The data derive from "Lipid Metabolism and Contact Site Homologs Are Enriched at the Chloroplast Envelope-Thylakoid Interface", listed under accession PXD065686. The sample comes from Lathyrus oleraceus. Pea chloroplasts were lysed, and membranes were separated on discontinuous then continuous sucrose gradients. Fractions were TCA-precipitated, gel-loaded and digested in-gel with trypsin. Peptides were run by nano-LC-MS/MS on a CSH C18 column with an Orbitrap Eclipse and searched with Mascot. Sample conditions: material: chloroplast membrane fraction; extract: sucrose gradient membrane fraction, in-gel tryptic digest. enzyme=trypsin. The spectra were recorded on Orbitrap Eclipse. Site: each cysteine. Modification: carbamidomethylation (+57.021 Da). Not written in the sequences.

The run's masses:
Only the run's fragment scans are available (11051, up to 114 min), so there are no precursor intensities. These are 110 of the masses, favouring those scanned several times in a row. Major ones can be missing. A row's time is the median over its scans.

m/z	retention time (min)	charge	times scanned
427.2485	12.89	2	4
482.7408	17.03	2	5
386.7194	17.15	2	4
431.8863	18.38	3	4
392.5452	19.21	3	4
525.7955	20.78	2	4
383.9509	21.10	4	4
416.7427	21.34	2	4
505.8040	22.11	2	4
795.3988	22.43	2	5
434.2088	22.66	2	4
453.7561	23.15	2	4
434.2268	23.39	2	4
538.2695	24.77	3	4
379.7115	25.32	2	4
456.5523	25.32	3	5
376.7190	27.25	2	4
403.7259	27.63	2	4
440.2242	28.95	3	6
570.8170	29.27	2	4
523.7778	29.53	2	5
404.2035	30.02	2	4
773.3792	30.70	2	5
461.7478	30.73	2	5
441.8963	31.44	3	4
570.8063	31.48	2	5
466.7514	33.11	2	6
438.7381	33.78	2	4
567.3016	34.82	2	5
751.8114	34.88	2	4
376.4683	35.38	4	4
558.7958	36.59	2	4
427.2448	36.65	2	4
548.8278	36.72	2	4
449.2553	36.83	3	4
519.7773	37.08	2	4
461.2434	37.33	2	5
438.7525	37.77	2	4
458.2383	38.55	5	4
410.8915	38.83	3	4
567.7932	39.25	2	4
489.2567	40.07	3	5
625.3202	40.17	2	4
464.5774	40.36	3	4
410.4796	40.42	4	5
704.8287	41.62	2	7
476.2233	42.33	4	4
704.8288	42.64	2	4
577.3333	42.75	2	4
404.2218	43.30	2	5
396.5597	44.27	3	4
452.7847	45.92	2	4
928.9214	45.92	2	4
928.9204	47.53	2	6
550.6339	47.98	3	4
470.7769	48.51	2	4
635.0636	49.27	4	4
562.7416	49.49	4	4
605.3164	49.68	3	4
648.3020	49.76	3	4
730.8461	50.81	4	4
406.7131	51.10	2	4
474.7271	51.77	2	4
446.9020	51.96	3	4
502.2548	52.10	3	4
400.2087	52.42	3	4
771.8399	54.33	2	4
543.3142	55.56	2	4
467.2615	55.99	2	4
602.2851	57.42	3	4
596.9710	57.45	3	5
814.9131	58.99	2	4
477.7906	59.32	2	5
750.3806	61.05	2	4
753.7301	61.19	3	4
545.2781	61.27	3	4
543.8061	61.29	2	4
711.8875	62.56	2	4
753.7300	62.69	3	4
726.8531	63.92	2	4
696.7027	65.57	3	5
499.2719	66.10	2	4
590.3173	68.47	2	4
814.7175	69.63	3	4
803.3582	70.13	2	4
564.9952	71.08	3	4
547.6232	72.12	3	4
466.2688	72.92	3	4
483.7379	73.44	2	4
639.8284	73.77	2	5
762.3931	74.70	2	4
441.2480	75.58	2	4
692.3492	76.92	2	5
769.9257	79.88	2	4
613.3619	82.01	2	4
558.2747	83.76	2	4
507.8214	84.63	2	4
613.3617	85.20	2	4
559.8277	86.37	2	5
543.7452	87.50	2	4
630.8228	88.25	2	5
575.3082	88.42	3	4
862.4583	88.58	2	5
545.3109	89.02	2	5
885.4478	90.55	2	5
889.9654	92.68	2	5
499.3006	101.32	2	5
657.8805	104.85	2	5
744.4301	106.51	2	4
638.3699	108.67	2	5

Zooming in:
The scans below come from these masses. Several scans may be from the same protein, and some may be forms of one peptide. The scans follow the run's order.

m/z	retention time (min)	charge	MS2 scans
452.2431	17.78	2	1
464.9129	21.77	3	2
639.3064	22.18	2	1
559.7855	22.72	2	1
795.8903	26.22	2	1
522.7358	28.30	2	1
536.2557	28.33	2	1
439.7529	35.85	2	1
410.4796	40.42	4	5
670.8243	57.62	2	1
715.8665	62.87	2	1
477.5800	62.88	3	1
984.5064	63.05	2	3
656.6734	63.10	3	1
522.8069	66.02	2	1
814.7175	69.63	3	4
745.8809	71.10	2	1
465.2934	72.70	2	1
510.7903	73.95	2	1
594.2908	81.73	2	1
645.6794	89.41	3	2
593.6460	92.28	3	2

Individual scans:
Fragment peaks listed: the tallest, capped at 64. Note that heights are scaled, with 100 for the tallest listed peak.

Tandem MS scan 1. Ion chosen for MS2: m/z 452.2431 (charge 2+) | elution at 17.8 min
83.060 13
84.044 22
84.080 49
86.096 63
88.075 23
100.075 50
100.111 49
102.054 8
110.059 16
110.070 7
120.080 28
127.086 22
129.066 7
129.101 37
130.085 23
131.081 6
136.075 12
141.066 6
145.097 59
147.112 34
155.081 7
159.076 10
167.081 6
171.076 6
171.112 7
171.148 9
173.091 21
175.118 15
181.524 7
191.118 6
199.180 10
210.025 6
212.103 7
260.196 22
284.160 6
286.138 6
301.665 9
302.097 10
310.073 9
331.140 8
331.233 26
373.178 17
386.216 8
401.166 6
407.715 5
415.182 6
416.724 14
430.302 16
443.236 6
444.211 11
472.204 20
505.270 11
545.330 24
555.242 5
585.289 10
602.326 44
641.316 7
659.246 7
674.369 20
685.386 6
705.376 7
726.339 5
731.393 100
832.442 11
Annotated peaks: 147.112 y1 +K | 260.196 y2 +I | 331.233 y3 +A | 430.302 y4 +V | 545.330 y5 +D | 674.369 y6 +E | 731.393 y7 +G | 832.442 y8 +T | 416.724 y8++ | 173.091 b2 +AT | 129.101 y1-H2O | 130.085 y1-NH3 | 407.715 y8-H2O++ | 155.081 b2-H2O | 212.103 b3-H2O | 555.242 b6-H2O | 145.097 a2 | 443.236 precursor-H2O++ | 131.081 int. TG-CO | 141.066 int. TG-H2O | 159.076 int. TG | 171.112 int. VA | 286.138 int. DVA | 302.097 int. GED | 401.166 int. GEDV | 415.182 int. EDVA | 84.044 imm(E-H2O) | 84.080 imm(K-NH3) | 86.096 imm(L/I) | 102.054 imm(E)
Proposed sequence: ATGEDVAIK
Assignment confidence: 0.99

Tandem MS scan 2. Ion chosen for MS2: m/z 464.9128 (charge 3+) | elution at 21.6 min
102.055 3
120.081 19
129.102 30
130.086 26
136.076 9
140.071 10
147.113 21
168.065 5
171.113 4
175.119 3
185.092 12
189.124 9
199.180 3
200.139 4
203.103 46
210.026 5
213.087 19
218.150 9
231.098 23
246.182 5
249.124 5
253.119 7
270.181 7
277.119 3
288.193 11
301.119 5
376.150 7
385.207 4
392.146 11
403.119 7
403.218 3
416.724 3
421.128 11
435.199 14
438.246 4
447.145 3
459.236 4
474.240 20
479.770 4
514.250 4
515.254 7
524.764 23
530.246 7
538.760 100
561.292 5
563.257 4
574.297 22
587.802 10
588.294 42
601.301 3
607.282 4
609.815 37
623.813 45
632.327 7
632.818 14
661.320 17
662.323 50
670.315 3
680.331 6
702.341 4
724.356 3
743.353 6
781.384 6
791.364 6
Annotated peaks: 147.113 y1 +K | 218.150 y2 +A | 561.292 y5 +DEV | 479.770 y8++ +QLR | 435.199 b3 +RYD | 563.257 b4 +Q | 416.724 b6++ +LR | 474.240 b7++ +D | 538.760 b8++ +E | 588.294 b9++ +V | 623.813 b10++ +A | 129.102 y1-H2O | 130.086 y1-NH3 | 200.139 y2-H2O | 609.815 y10-H2O++ | 530.246 b8-NH3++ | 459.236 precursor-NH3+++ | 171.113 int. VA | 102.055 imm(E) | 136.076 imm(Y)
Proposed sequence: RYDQLRDEVAK
Assignment confidence: 0.99

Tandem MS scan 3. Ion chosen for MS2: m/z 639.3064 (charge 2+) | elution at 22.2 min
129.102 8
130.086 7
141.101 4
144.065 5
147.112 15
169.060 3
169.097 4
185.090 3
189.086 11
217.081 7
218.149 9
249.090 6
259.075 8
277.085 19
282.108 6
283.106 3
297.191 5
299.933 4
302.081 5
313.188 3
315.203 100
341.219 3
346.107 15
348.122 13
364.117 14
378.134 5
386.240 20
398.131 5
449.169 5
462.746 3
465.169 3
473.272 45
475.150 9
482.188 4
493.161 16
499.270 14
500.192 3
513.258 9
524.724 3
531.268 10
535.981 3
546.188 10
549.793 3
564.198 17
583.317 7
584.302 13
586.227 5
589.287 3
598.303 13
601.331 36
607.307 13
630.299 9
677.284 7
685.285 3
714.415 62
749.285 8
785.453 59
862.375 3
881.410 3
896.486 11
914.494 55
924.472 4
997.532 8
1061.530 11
Annotated peaks: 147.112 y1 +K | 218.149 y2 +A | 315.203 y3 +P | 386.240 y4 +A | 473.272 y5 +S | 601.331 y6 +Q | 714.415 y7 +L | 785.453 y8 +A | 914.494 y9 +E | 1061.530 y10 +M[Oxidation] | 531.268 y10++ | 217.081 b2 +DT | 364.117 b3 +M[Oxidation] | 493.161 b4 +E | 564.198 b5 +A | 677.284 b6 +L | 129.102 y1-H2O | 130.086 y1-NH3 | 297.191 y3-H2O | 583.317 y6-H2O | 584.302 y6-NH3 | 896.486 y9-H2O | 997.532 y10-CH4SO | 499.270 y10-CH4SO++ | 346.107 b3-H2O | 475.150 b4-H2O | 546.188 b5-H2O | 189.086 a2 | 465.169 a4 | 607.307 precursor-CH4SO++ | 630.299 precursor-H2O++ | 141.101 int. AP-CO | 169.097 int. AP | 249.090 int. TM[Oxidation] | 259.075 int. M[Oxidation]E-H2O | 277.085 int. M[Oxidation]E | 313.188 int. ALQ | 348.122 int. M[Oxidation]EA | 378.134 int. TM[Oxidation]E | 449.169 int. TM[Oxidation]EA
Proposed sequence: DTM[Oxidation]EALQSAPAK
Assignment confidence: 0.99

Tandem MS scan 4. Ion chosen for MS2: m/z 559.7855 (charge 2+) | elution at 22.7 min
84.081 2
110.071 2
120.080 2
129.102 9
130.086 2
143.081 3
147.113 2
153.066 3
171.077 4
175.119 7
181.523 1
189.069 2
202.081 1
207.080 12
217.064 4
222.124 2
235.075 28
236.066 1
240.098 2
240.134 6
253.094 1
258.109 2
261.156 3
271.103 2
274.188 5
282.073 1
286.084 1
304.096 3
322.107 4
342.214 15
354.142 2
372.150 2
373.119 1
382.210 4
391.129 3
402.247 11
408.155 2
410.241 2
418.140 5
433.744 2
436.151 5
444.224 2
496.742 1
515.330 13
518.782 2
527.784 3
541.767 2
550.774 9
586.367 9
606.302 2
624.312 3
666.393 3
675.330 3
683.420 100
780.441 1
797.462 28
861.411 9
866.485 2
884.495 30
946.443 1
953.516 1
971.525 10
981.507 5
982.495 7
Annotated peaks: 175.119 y1 +R | 274.188 y2 +V | 402.247 y3 +Q | 515.330 y4 +L | 586.367 y5 +A | 683.420 y6 +P | 342.214 y6++ | 797.462 y7 +N | 884.495 y8 +S | 971.525 y9 +S | 235.075 b2 +M[Oxidation]S | 322.107 b3 +S | 436.151 b4 +N | 666.393 y6-NH3 | 780.441 y7-NH3 | 866.485 y8-H2O | 433.744 y8-H2O++ | 953.516 y9-H2O | 171.077 b2-CH4SO | 217.064 b2-H2O | 258.109 b3-CH4SO | 304.096 b3-H2O | 372.150 b4-CH4SO | 418.140 b4-H2O | 207.080 a2 | 408.155 a4 | 527.784 precursor-CH4SO++ | 550.774 precursor-H2O++ | 202.081 int. SN | 410.241 int. PALQ
Proposed sequence: M[Oxidation]SSNPALQVR
Assignment confidence: 0.99

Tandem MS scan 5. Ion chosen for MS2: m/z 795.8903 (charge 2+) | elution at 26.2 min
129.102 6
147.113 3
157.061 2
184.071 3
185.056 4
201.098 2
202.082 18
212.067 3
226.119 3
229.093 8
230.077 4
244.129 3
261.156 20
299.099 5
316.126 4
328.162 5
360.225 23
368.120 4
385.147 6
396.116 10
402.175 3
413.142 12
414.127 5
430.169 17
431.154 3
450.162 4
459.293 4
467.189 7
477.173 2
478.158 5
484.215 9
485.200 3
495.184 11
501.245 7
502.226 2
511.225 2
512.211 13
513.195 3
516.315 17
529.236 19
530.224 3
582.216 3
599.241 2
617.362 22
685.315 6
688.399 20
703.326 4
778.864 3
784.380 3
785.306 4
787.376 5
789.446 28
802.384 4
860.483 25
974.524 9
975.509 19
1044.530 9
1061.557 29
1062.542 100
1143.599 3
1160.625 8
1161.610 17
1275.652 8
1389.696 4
Annotated peaks: 147.113 y1 +K | 261.156 y2 +N | 360.225 y3 +V | 459.293 y4 +V | 516.315 y5 +G | 617.362 y6 +T | 688.399 y7 +A | 789.446 y8 +T | 860.483 y9 +A | 975.509 y10 +N[Deamidated] | 1062.542 y11 +S | 1161.610 y12 +V | 1275.652 y13 +N | 1389.696 y14 +N | 202.082 b2 +SN | 316.126 b3 +N | 430.169 b4 +N | 529.236 b5 +V | 129.102 y1-H2O | 244.129 y2-NH3 | 1044.530 y11-H2O | 1143.599 y12-H2O | 184.071 b2-H2O | 185.056 b2-NH3 | 299.099 b3-NH3 | 413.142 b4-NH3 | 511.225 b5-H2O | 512.211 b5-NH3 | 599.241 b6-NH3 | 785.306 b8-NH3 | 402.175 a4 | 501.245 a5 | 787.376 precursor-NH3++ | 201.098 int. NN-CO | 229.093 int. NN | 328.162 int. NNV
Proposed sequence: SNNNVSN[Deamidated]ATATGVVNK
Assignment confidence: 0.55
Could also be: SNNN[Deamidated]VSNATATGVVNK (0.35)
The doubt is over which residue is modified.

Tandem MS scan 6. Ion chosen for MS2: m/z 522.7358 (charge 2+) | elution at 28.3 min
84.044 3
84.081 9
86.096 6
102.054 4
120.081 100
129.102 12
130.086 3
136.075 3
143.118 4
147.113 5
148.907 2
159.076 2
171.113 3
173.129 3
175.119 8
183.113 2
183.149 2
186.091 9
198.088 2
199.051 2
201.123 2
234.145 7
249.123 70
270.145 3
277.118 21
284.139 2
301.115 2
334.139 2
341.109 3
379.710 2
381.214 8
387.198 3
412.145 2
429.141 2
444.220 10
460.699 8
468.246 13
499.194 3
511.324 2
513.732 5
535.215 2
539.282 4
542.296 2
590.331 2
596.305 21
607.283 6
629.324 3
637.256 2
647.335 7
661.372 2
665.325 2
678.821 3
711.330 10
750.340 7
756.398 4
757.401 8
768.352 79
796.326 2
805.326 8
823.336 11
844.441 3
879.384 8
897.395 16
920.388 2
Annotated peaks: 147.113 y1 +K | 468.246 y4 +YSA | 768.352 y7 +AND | 897.395 y8 +E | 277.118 b2 +FE | 129.102 y1-H2O | 130.086 y1-NH3 | 201.123 y2-NH3 | 750.340 y7-H2O | 879.384 y8-H2O | 249.123 a2 | 513.732 precursor-H2O++ | 159.076 int. SA | 301.115 int. AND | 84.044 imm(E-H2O) | 84.081 imm(K-NH3) | 102.054 imm(E) | 120.081 imm(F) | 136.075 imm(Y)
Proposed sequence: FEANDYSAK
Assignment confidence: 0.70

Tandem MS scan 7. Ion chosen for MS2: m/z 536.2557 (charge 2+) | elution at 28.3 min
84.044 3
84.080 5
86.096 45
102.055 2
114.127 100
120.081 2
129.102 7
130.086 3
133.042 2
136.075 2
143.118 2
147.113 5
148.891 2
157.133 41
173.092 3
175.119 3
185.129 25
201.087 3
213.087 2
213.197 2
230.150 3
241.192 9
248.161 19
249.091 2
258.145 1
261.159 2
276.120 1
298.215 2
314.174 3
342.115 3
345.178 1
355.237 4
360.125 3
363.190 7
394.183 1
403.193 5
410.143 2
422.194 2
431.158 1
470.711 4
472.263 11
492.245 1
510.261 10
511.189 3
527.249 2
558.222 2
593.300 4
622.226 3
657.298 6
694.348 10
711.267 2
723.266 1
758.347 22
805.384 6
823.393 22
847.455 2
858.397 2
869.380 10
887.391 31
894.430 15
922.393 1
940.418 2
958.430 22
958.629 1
Annotated peaks: 147.113 y1 +K | 248.161 y2 +T | 363.190 y3 +D | 510.261 y4 +F | 657.298 y5 +M[Oxidation] | 758.347 y6 +T | 887.391 y7 +E | 958.430 y8 +A | 185.129 b2 +LA | 314.174 b3 +E | 129.102 y1-H2O | 130.086 y1-NH3 | 230.150 y2-H2O | 345.178 y3-H2O | 492.245 y4-H2O | 593.300 y5-CH4SO | 694.348 y6-CH4SO | 823.393 y7-CH4SO | 869.380 y7-H2O | 894.430 y8-CH4SO | 940.418 y8-H2O | 470.711 y8-H2O++ | 157.133 a2 | 527.249 precursor-H2O++ | 173.092 int. AE-CO | 201.087 int. AE | 249.091 int. TM[Oxidation] | 410.143 int. M[Oxidation]FD | 511.189 int. TM[Oxidation]FD | 84.044 imm(E-H2O) | 84.080 imm(K-NH3) | 86.096 imm(L/I) | 102.055 imm(E) | 120.081 imm(F)
Proposed sequence: LAETM[Oxidation]FDTK
Assignment confidence: 0.99

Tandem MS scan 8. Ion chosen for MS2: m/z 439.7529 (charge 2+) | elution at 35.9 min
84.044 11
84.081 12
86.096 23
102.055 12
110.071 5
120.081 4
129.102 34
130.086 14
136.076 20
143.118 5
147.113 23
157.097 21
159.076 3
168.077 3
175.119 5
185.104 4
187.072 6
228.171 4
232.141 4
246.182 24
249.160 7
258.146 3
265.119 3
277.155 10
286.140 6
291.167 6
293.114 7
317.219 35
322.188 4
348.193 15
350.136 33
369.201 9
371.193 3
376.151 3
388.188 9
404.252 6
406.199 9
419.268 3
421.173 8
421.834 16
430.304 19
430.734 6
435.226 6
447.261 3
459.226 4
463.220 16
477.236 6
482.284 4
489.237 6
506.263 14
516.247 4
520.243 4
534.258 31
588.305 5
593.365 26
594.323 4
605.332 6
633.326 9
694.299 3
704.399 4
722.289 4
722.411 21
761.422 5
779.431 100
Annotated peaks: 147.113 y1 +K | 246.182 y2 +V | 317.219 y3 +A | 430.304 y4 +L | 593.365 y5 +Y | 722.411 y6 +E | 779.431 y7 +G | 157.097 b2 +VG | 286.140 b3 +E | 633.326 b6 +YLA | 130.086 y1-NH3 | 228.171 y2-H2O | 704.399 y6-H2O | 761.422 y7-H2O | 129.102 a2 | 258.146 a3 | 605.332 a6 | 159.076 int. GE-CO | 187.072 int. GE | 249.160 int. YL-CO | 265.119 int. EY-CO | 277.155 int. YL | 293.114 int. EY | 348.193 int. YLA | 350.136 int. GEY | 388.188 int. EYL-H2O | 406.199 int. EYL | 447.261 int. YLAV | 463.220 int. GEYL | 477.236 int. EYLA | 84.044 imm(E-H2O) | 84.081 imm(K-NH3) | 86.096 imm(L/I) | 102.055 imm(E) | 136.076 imm(Y)
Proposed sequence: VGEYLAVK
Assignment confidence: 0.99

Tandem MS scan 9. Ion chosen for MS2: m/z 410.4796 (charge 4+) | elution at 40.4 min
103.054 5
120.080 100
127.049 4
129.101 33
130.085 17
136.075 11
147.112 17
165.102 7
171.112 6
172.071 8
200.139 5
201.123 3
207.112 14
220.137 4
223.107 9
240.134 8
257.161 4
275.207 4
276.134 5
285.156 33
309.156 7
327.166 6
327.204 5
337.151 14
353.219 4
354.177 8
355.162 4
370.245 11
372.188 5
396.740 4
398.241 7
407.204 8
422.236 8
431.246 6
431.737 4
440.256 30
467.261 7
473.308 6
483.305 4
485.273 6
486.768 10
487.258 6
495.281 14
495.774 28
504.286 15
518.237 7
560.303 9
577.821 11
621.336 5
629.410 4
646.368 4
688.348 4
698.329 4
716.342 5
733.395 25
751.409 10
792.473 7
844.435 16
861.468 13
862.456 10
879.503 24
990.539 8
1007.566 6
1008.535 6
Annotated peaks: 147.112 y1 +K | 275.207 y2 +K | 473.308 y4 +PT | 629.410 y5 +R | 792.473 y6 +Y | 396.740 y6++ | 879.503 y7 +S | 440.256 y7++ | 1007.566 y8 +Q | 504.286 y8++ | 577.821 y9++ +F | 621.336 y10++ +S | 171.112 b2 +IG | 285.156 b3 +N | 398.241 b4 +L | 485.273 b5 +S | 129.101 y1-H2O | 130.085 y1-NH3 | 990.539 y8-NH3 | 495.281 y8-H2O++ | 495.774 y8-NH3++ | 467.261 b5-H2O | 257.161 a3 | 370.245 a4 | 172.071 int. GN | 201.123 int. LS | 276.134 int. FQ | 327.204 int. PTK | 372.188 int. GNLS | 407.204 int. SYR | 483.305 int. RPTK | 120.080 imm(F) | 136.075 imm(Y)
Proposed sequence: IGNLSFQSYRPTKK
Assignment confidence: 0.99

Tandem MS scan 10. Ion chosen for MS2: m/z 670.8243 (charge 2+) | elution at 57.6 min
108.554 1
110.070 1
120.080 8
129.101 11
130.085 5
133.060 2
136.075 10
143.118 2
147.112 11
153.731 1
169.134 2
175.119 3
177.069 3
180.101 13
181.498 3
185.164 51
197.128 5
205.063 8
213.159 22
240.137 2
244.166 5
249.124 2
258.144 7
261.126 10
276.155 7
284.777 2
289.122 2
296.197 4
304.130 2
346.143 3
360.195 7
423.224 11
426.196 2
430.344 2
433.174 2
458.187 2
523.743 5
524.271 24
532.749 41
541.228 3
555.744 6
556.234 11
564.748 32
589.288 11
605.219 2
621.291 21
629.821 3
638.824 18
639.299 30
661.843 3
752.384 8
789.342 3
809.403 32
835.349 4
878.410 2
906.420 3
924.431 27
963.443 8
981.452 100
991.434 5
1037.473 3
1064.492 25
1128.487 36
Annotated peaks: no ion series assigned
Proposed sequence: unassigned

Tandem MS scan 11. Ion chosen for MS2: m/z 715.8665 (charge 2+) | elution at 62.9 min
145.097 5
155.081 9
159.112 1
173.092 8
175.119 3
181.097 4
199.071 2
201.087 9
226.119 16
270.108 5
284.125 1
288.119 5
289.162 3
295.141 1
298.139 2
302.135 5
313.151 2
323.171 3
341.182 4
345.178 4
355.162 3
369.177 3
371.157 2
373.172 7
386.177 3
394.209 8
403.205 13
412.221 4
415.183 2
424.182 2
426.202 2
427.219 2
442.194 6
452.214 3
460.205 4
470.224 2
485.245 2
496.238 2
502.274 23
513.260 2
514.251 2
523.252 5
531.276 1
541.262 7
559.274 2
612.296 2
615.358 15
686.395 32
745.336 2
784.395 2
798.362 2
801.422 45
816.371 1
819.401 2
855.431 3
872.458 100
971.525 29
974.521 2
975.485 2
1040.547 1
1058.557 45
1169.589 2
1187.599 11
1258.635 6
Annotated peaks: 175.119 y1 +R | 289.162 y2 +N | 403.205 y3 +N | 502.274 y4 +V | 615.358 y5 +I | 686.395 y6 +A | 801.422 y7 +D | 872.458 y8 +A | 971.525 y9 +V | 1058.557 y10 +S | 1187.599 y11 +E | 1258.635 y12 +A | 173.092 b2 +AT | 373.172 b4 +AE | 460.205 b5 +S | 559.274 b6 +V | 745.336 b8 +AD | 816.371 b9 +A | 386.177 y3-NH3 | 485.245 y4-NH3 | 784.395 y7-NH3 | 855.431 y8-NH3 | 1040.547 y10-H2O | 1169.589 y11-H2O | 155.081 b2-H2O | 226.119 b3-H2O | 355.162 b4-H2O | 442.194 b5-H2O | 541.262 b6-H2O | 612.296 b7-H2O | 798.362 b9-H2O | 145.097 a2 | 345.178 a4 | 531.276 a6 | 201.087 int. AE | 270.108 int. AES-H2O | 284.125 int. TAE-H2O | 288.119 int. AES | 302.135 int. TAE
Proposed sequence: ATAESVADAIVNNR
Assignment confidence: 0.99

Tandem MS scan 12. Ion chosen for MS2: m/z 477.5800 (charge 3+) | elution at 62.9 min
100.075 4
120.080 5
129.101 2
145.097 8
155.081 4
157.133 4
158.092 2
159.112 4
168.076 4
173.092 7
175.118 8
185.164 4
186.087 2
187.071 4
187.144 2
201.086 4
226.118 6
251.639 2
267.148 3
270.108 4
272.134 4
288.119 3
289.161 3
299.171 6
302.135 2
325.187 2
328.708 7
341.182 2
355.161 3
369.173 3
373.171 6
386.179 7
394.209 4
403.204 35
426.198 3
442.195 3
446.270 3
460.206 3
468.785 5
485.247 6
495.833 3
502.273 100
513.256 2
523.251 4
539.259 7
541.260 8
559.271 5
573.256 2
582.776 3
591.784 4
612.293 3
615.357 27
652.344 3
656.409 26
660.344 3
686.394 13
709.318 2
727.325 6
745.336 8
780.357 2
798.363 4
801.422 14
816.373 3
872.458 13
Same neutral mass as scan 11, at another charge and at about the same time. The peaks in common include that scan's y1, y2, y3, y4, y5, y6, y7 and y8.
Annotated peaks: 175.118 y1 +R | 289.161 y2 +N | 403.204 y3 +N | 502.273 y4 +V | 251.639 y4++ | 615.357 y5 +I | 686.394 y6 +A | 801.422 y7 +D | 872.458 y8 +A | 173.092 b2 +AT | 373.171 b4 +AE | 460.206 b5 +S | 559.271 b6 +V | 745.336 b8 +AD | 816.373 b9 +A | 158.092 y1-NH3 | 272.134 y2-NH3 | 386.179 y3-NH3 | 485.247 y4-NH3 | 155.081 b2-H2O | 226.118 b3-H2O | 355.161 b4-H2O | 442.195 b5-H2O | 541.260 b6-H2O | 612.293 b7-H2O | 727.325 b8-H2O | 798.363 b9-H2O | 145.097 a2 | 187.071 int. AD | 201.086 int. AE | 270.108 int. AES-H2O | 288.119 int. AES | 302.135 int. TAE
Proposed sequence: ATAESVADAIVNNR
Assignment confidence: 0.99

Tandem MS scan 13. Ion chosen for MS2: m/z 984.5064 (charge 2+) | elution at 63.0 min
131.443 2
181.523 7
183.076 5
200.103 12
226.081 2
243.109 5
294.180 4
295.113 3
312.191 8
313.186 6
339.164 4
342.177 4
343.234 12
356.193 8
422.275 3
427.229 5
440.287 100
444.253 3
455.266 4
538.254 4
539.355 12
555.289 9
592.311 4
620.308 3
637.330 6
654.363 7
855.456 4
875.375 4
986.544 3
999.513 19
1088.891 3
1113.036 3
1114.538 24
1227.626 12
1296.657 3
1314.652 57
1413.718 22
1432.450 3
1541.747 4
Annotated peaks: 343.234 y3 +PVK | 440.287 y4 +P | 539.355 y5 +V | 855.456 y8 +SND | 999.513 y10 +GS | 1114.538 y11 +D | 1227.626 y12 +L | 1413.718 y14 +VS | 200.103 b2 +AQ | 313.186 b3 +L | 427.229 b4 +N | 555.289 b5 +Q | 654.363 b6 +V | 422.275 y4-H2O | 1296.657 y13-H2O | 183.076 b2-NH3 | 538.254 b5-NH3 | 637.330 b6-NH3 | 243.109 int. NQ | 294.180 int. VPP | 342.177 int. NQV | 356.193 int. QLN
Proposed sequence: AQLNQVSLDGSSNDVPPVK
Assignment confidence: 0.99

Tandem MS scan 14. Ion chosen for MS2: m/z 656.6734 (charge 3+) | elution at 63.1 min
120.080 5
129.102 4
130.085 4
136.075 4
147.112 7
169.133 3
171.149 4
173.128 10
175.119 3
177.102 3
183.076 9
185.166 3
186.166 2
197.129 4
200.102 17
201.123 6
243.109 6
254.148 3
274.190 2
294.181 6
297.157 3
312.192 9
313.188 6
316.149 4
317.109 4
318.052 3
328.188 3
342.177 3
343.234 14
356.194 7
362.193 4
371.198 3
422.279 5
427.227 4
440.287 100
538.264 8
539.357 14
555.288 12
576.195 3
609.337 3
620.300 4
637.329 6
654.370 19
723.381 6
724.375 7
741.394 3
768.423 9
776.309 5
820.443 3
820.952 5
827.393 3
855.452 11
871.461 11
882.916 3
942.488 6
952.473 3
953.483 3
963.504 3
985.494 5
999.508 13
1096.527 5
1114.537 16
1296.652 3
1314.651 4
Same neutral mass as scan 13, at another charge and at about the same time. The peaks in common include scan 13's b4, b5, y3, y4, y5, y8, y10 and y11.
Annotated peaks: 147.112 y1 +K | 343.234 y3 +PV | 440.287 y4 +P | 539.357 y5 +V | 768.423 y7 +ND | 855.452 y8 +S | 942.488 y9 +S | 999.508 y10 +G | 1114.537 y11 +D | 200.102 b2 +AQ | 313.188 b3 +L | 427.227 b4 +N | 555.288 b5 +Q | 741.394 b7 +VS | 129.102 y1-H2O | 130.085 y1-NH3 | 422.279 y4-H2O | 1296.652 y13-H2O | 183.076 b2-NH3 | 538.264 b5-NH3 | 637.329 b6-NH3 | 723.381 b7-H2O | 724.375 b7-NH3 | 952.473 b9-NH3 | 1096.527 b11-NH3 | 169.133 int. VP-CO | 173.128 int. SL-CO | 197.129 int. VP | 201.123 int. SL | 243.109 int. NQ | 294.181 int. VPP | 316.149 int. SLD | 317.109 int. SND | 342.177 int. NQV | 356.194 int. QLN | 953.483 b9-NH3 iso1
Proposed sequence: AQLNQVSLDGSSNDVPPVK
Assignment confidence: 0.99

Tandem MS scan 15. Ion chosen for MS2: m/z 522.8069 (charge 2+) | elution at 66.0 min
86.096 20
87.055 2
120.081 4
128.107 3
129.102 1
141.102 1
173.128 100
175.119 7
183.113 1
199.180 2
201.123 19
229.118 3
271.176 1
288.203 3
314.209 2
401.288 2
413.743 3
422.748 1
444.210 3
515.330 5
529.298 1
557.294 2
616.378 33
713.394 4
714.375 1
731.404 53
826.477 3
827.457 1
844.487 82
Annotated peaks: 175.119 y1 +R | 288.203 y2 +I | 401.288 y3 +I | 515.330 y4 +N | 616.378 y5 +T | 731.404 y6 +D | 844.487 y7 +I | 422.748 y7++ | 201.123 b2 +SI | 314.209 b3 +I | 271.176 y2-NH3 | 713.394 y6-H2O | 714.375 y6-NH3 | 826.477 y7-H2O | 827.457 y7-NH3 | 413.743 y7-H2O++ | 183.113 b2-H2O | 173.128 a2 | 229.118 int. ID | 444.210 int. IDTN | 86.096 imm(L/I) | 87.055 imm(N)
Proposed sequence: SIIDTNIIR
Assignment confidence: 0.99

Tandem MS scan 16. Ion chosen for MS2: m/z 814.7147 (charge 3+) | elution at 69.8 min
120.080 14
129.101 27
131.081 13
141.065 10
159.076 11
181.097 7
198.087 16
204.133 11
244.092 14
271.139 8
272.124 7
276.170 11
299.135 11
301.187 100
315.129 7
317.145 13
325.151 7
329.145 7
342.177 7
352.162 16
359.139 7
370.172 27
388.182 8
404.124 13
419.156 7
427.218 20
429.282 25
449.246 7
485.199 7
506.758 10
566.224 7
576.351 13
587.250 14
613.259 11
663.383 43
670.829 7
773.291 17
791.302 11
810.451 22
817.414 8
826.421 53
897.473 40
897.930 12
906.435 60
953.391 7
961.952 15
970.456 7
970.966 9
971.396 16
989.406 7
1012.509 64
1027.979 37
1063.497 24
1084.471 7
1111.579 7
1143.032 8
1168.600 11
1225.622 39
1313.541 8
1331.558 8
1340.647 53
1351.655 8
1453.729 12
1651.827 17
Annotated peaks: no ion series assigned
Proposed sequence: no reliable match
Several fragments fit a peptide of similar m/z: GTGTANQCPTIDGGVDSFSFKPGK (3+), giving 159.076 b2 | 204.133 y2 | 301.187 y3 | 317.145 b4 | 388.182 b5 | 429.282 y4 | 576.351 y5 | 663.383 y6 | 810.451 y7 | 1012.509 y9 | 1111.579 y10 | 1168.600 y11 | 1225.622 y12 | 1340.647 y13 | 1453.729 y14 | 1651.827 y16

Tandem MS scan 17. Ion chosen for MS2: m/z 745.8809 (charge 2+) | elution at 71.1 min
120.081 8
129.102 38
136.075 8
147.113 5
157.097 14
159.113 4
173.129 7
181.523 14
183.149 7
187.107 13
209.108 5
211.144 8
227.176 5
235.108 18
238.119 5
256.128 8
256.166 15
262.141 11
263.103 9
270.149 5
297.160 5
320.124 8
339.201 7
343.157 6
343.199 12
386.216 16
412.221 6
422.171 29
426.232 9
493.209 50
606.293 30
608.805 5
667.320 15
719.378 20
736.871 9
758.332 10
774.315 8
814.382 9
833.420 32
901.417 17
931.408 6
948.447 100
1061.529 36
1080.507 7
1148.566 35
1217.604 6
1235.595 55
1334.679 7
Annotated peaks: no ion series assigned
Proposed sequence: none found

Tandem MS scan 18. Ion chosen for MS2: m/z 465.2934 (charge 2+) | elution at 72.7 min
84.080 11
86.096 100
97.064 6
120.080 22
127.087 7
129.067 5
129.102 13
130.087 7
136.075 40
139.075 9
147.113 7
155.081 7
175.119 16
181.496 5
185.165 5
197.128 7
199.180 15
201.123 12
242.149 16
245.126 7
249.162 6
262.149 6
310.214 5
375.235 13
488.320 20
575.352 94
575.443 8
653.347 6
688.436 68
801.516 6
Annotated peaks: 175.119 y1 +R | 262.149 y2 +S | 375.235 y3 +I | 488.320 y4 +L | 575.352 y5 +S | 688.436 y6 +L | 801.516 y7 +I | 129.067 b2 +GA | 242.149 b3 +I | 245.126 y2-NH3 | 201.123 int. LS | 86.096 imm(L/I)
Proposed sequence: GAILSLISR
Assignment confidence: 0.99

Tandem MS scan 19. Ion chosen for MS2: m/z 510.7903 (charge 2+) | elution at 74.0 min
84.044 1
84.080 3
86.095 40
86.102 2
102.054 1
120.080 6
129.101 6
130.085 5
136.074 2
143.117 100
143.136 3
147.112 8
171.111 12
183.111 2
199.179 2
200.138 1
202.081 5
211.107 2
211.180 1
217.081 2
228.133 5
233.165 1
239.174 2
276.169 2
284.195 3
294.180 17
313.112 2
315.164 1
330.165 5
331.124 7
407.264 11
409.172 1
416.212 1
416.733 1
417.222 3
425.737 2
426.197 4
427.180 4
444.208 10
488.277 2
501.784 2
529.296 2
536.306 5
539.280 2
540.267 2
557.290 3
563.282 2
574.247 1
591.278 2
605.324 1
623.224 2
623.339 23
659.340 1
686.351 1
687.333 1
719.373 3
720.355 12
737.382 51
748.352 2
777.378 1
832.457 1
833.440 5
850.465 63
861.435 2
Annotated peaks: 147.112 y1 +K | 294.180 y2 +F | 407.264 y3 +L | 536.306 y4 +E | 623.339 y5 +S | 737.382 y6 +N | 850.465 y7 +L | 425.737 y7++ | 171.111 b2 +GI | 284.195 b3 +L | 129.101 y1-H2O | 130.085 y1-NH3 | 276.169 y2-H2O | 605.324 y5-H2O | 719.373 y6-H2O | 720.355 y6-NH3 | 832.457 y7-H2O | 833.440 y7-NH3 | 416.733 y7-H2O++ | 417.222 y7-NH3++ | 143.117 a2 | 501.784 precursor-H2O++ | 200.138 int. LN-CO | 202.081 int. NS | 217.081 int. SE | 228.133 int. LN | 313.112 int. NSE-H2O | 315.164 int. LNS | 330.165 int. SEL | 331.124 int. NSE | 444.208 int. LNSE | 84.044 imm(E-H2O) | 84.080 imm(K-NH3) | 86.095 imm(L/I) | 102.054 imm(E) | 120.080 imm(F)
Proposed sequence: GILNSELFK
Assignment confidence: 0.99

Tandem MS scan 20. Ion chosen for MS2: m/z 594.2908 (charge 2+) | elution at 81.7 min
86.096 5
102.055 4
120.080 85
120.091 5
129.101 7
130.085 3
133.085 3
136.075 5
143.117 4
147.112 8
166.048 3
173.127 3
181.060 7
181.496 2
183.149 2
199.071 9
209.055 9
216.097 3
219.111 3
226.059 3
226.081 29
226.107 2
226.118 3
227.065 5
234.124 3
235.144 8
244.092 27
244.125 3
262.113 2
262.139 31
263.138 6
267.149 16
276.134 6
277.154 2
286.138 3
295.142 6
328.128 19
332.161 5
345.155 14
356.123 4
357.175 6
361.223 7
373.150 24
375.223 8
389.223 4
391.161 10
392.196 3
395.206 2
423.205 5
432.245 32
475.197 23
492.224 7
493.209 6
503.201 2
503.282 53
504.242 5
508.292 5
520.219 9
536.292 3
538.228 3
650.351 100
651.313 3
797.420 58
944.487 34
Annotated peaks: 147.112 y1 +K | 262.139 y2 +D | 375.223 y3 +I | 432.245 y4 +G | 503.282 y5 +A | 650.351 y6 +F | 797.420 y7 +F | 944.487 y8 +F | 244.092 b2 +EN | 391.161 b3 +F | 538.228 b4 +F | 129.101 y1-H2O | 130.085 y1-NH3 | 226.081 b2-H2O | 227.065 b2-NH3 | 373.150 b3-H2O | 520.219 b4-H2O | 102.055 a1 | 216.097 a2 | 219.111 int. FA | 267.149 int. FF-CO | 276.134 int. FAG | 286.138 int. GID | 295.142 int. FF | 357.175 int. AGID | 423.205 int. FFAG | 86.096 imm(L/I) | 120.080 imm(F)
Proposed sequence: ENFFFAGIDK
Assignment confidence: 0.99

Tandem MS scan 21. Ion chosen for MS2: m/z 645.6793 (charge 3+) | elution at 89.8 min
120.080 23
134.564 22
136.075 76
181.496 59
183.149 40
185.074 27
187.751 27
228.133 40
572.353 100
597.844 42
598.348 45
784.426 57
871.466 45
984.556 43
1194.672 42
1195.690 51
Annotated peaks: 572.353 y5 | 784.426 y7 +PD | 871.466 y8 +S | 984.556 y9 +L | 1194.672 y11 +PI | 597.844 y11++ | 120.080 imm(F) | 136.075 imm(Y) | 598.348 y11++ iso1
Proposed sequence: YSEITFPILSPDPATKR
Assignment confidence: 0.90

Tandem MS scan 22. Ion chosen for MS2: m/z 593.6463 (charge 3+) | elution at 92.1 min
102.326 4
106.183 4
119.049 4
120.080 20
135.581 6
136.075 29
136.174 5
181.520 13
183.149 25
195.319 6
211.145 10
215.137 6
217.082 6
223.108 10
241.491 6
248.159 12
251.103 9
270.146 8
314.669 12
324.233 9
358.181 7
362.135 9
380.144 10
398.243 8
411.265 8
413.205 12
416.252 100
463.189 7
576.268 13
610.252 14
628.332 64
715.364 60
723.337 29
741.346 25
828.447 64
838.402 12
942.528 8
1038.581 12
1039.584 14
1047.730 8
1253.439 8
Compared with scan 21, this peptide measures about 156.10 Da lighter. Shifted by that mass: scan 21's y5 to 416.252 (y4 here), y7 to 628.332 (y6 here), y8 to 715.364 (y7 here), y9 to 828.447 (y8 here), y11 to 1038.581 (y10 here).
Annotated peaks: 248.159 y2 +TK | 416.252 y4 +PA | 628.332 y6 +PD | 314.669 y6++ | 715.364 y7 +S | 358.181 y7++ | 828.447 y8 +L | 1038.581 y10 +PI | 251.103 b2 +YS | 380.144 b3 +E | 741.346 b6 +ITF | 838.402 b7 +P | 398.243 y4-H2O | 362.135 b3-H2O | 576.268 b5-H2O | 723.337 b6-H2O | 223.108 a2 | 183.149 int. PI-CO | 211.145 int. PI | 215.137 int. IT | 217.082 int. SE | 270.146 int. PAT | 413.205 int. LSPD | 120.080 imm(F) | 136.075 imm(Y) | 1039.584 y10 iso1
Proposed sequence: YSEITFPILSPDPATK
Assignment confidence: 0.99

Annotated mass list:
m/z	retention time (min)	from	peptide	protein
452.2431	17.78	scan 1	ATGEDVAIK	Protein ACTIVITY OF BC1 COMPLEX KINASE 1 (A0A9D4W2N7)
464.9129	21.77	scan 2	RYDQLRDEVAK	AtTam37 zinc finger domain-containing protein (A0A9D4WZA6)
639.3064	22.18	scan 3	DTM[Oxidation]EALQSAPAK	Protein TIC 100 (A0A9D4X3G5)
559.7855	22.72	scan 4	M[Oxidation]SSNPALQVR	Protein ACTIVITY OF BC1 COMPLEX KINASE 1 (A0A9D4W2N7)
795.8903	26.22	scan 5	SNNNVSN[Deamidated]ATATGVVNK (site uncertain)	a variant or close relative of petA
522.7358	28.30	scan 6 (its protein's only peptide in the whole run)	FEANDYSAK (uncertain)	Uncharacterized protein (A0A9D4ZZ53), if the peptide is right (rests on one peptide)
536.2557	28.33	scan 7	LAETM[Oxidation]FDTK	Protein kinase domain-containing protein (A0A9D4XA35)
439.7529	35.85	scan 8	VGEYLAVK	cytochrome-b5 reductase (A0A9D4XYP2)
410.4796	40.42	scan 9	IGNLSFQSYRPTKK	petA
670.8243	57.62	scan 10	unknown	-
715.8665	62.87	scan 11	ATAESVADAIVNNR	AtTam37 zinc finger domain-containing protein (A0A9D4WZA6)
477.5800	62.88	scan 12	ATAESVADAIVNNR	AtTam37 zinc finger domain-containing protein (A0A9D4WZA6)
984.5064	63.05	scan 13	AQLNQVSLDGSSNDVPPVK	Biotin carboxyl carrier protein of acetyl-CoA carboxylase (A0A9D5AZX0)
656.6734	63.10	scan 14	AQLNQVSLDGSSNDVPPVK	Biotin carboxyl carrier protein of acetyl-CoA carboxylase (A0A9D5AZX0)
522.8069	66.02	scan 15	SIIDTNIIR	ycf2
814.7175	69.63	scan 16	unknown	-
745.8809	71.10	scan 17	unknown	-
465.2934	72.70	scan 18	GAILSLISR	Protein ACTIVITY OF BC1 COMPLEX KINASE 1 (A0A9D4W2N7)
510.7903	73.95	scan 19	GILNSELFK	cytochrome-b5 reductase (A0A9D4XYP2)
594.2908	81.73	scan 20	ENFFFAGIDK	3-hydroxyacyl-[acyl-carrier-protein] dehydratase (A0A9D4VLV9)
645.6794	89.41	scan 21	YSEITFPILSPDPATKR	petA
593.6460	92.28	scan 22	YSEITFPILSPDPATK	petA

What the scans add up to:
- Scans 1, 4 and 18: 3 peptides of Protein ACTIVITY OF BC1 COMPLEX KINASE 1 (KIW84_060889, A0A9D4W2N7). These scans cover residues 93-101, 223-231 and 552-561 of its 656 residues.
- Scans 2, 11 and 12: 2 peptides of AtTam37 zinc finger domain-containing protein (KIW84_056790, A0A9D4WZA6). These scans cover residues 134-147 and 259-269 of its 472 residues.
- Scans 5, 9, 21 and 22: 4 peptides of Cytochrome f (petA, P00155) or of its close relatives.
- Scans 8 and 19: 2 peptides of cytochrome-b5 reductase (KIW84_032865, A0A9D4XYP2). These scans cover residues 37-45 and 130-137 of its 278 residues.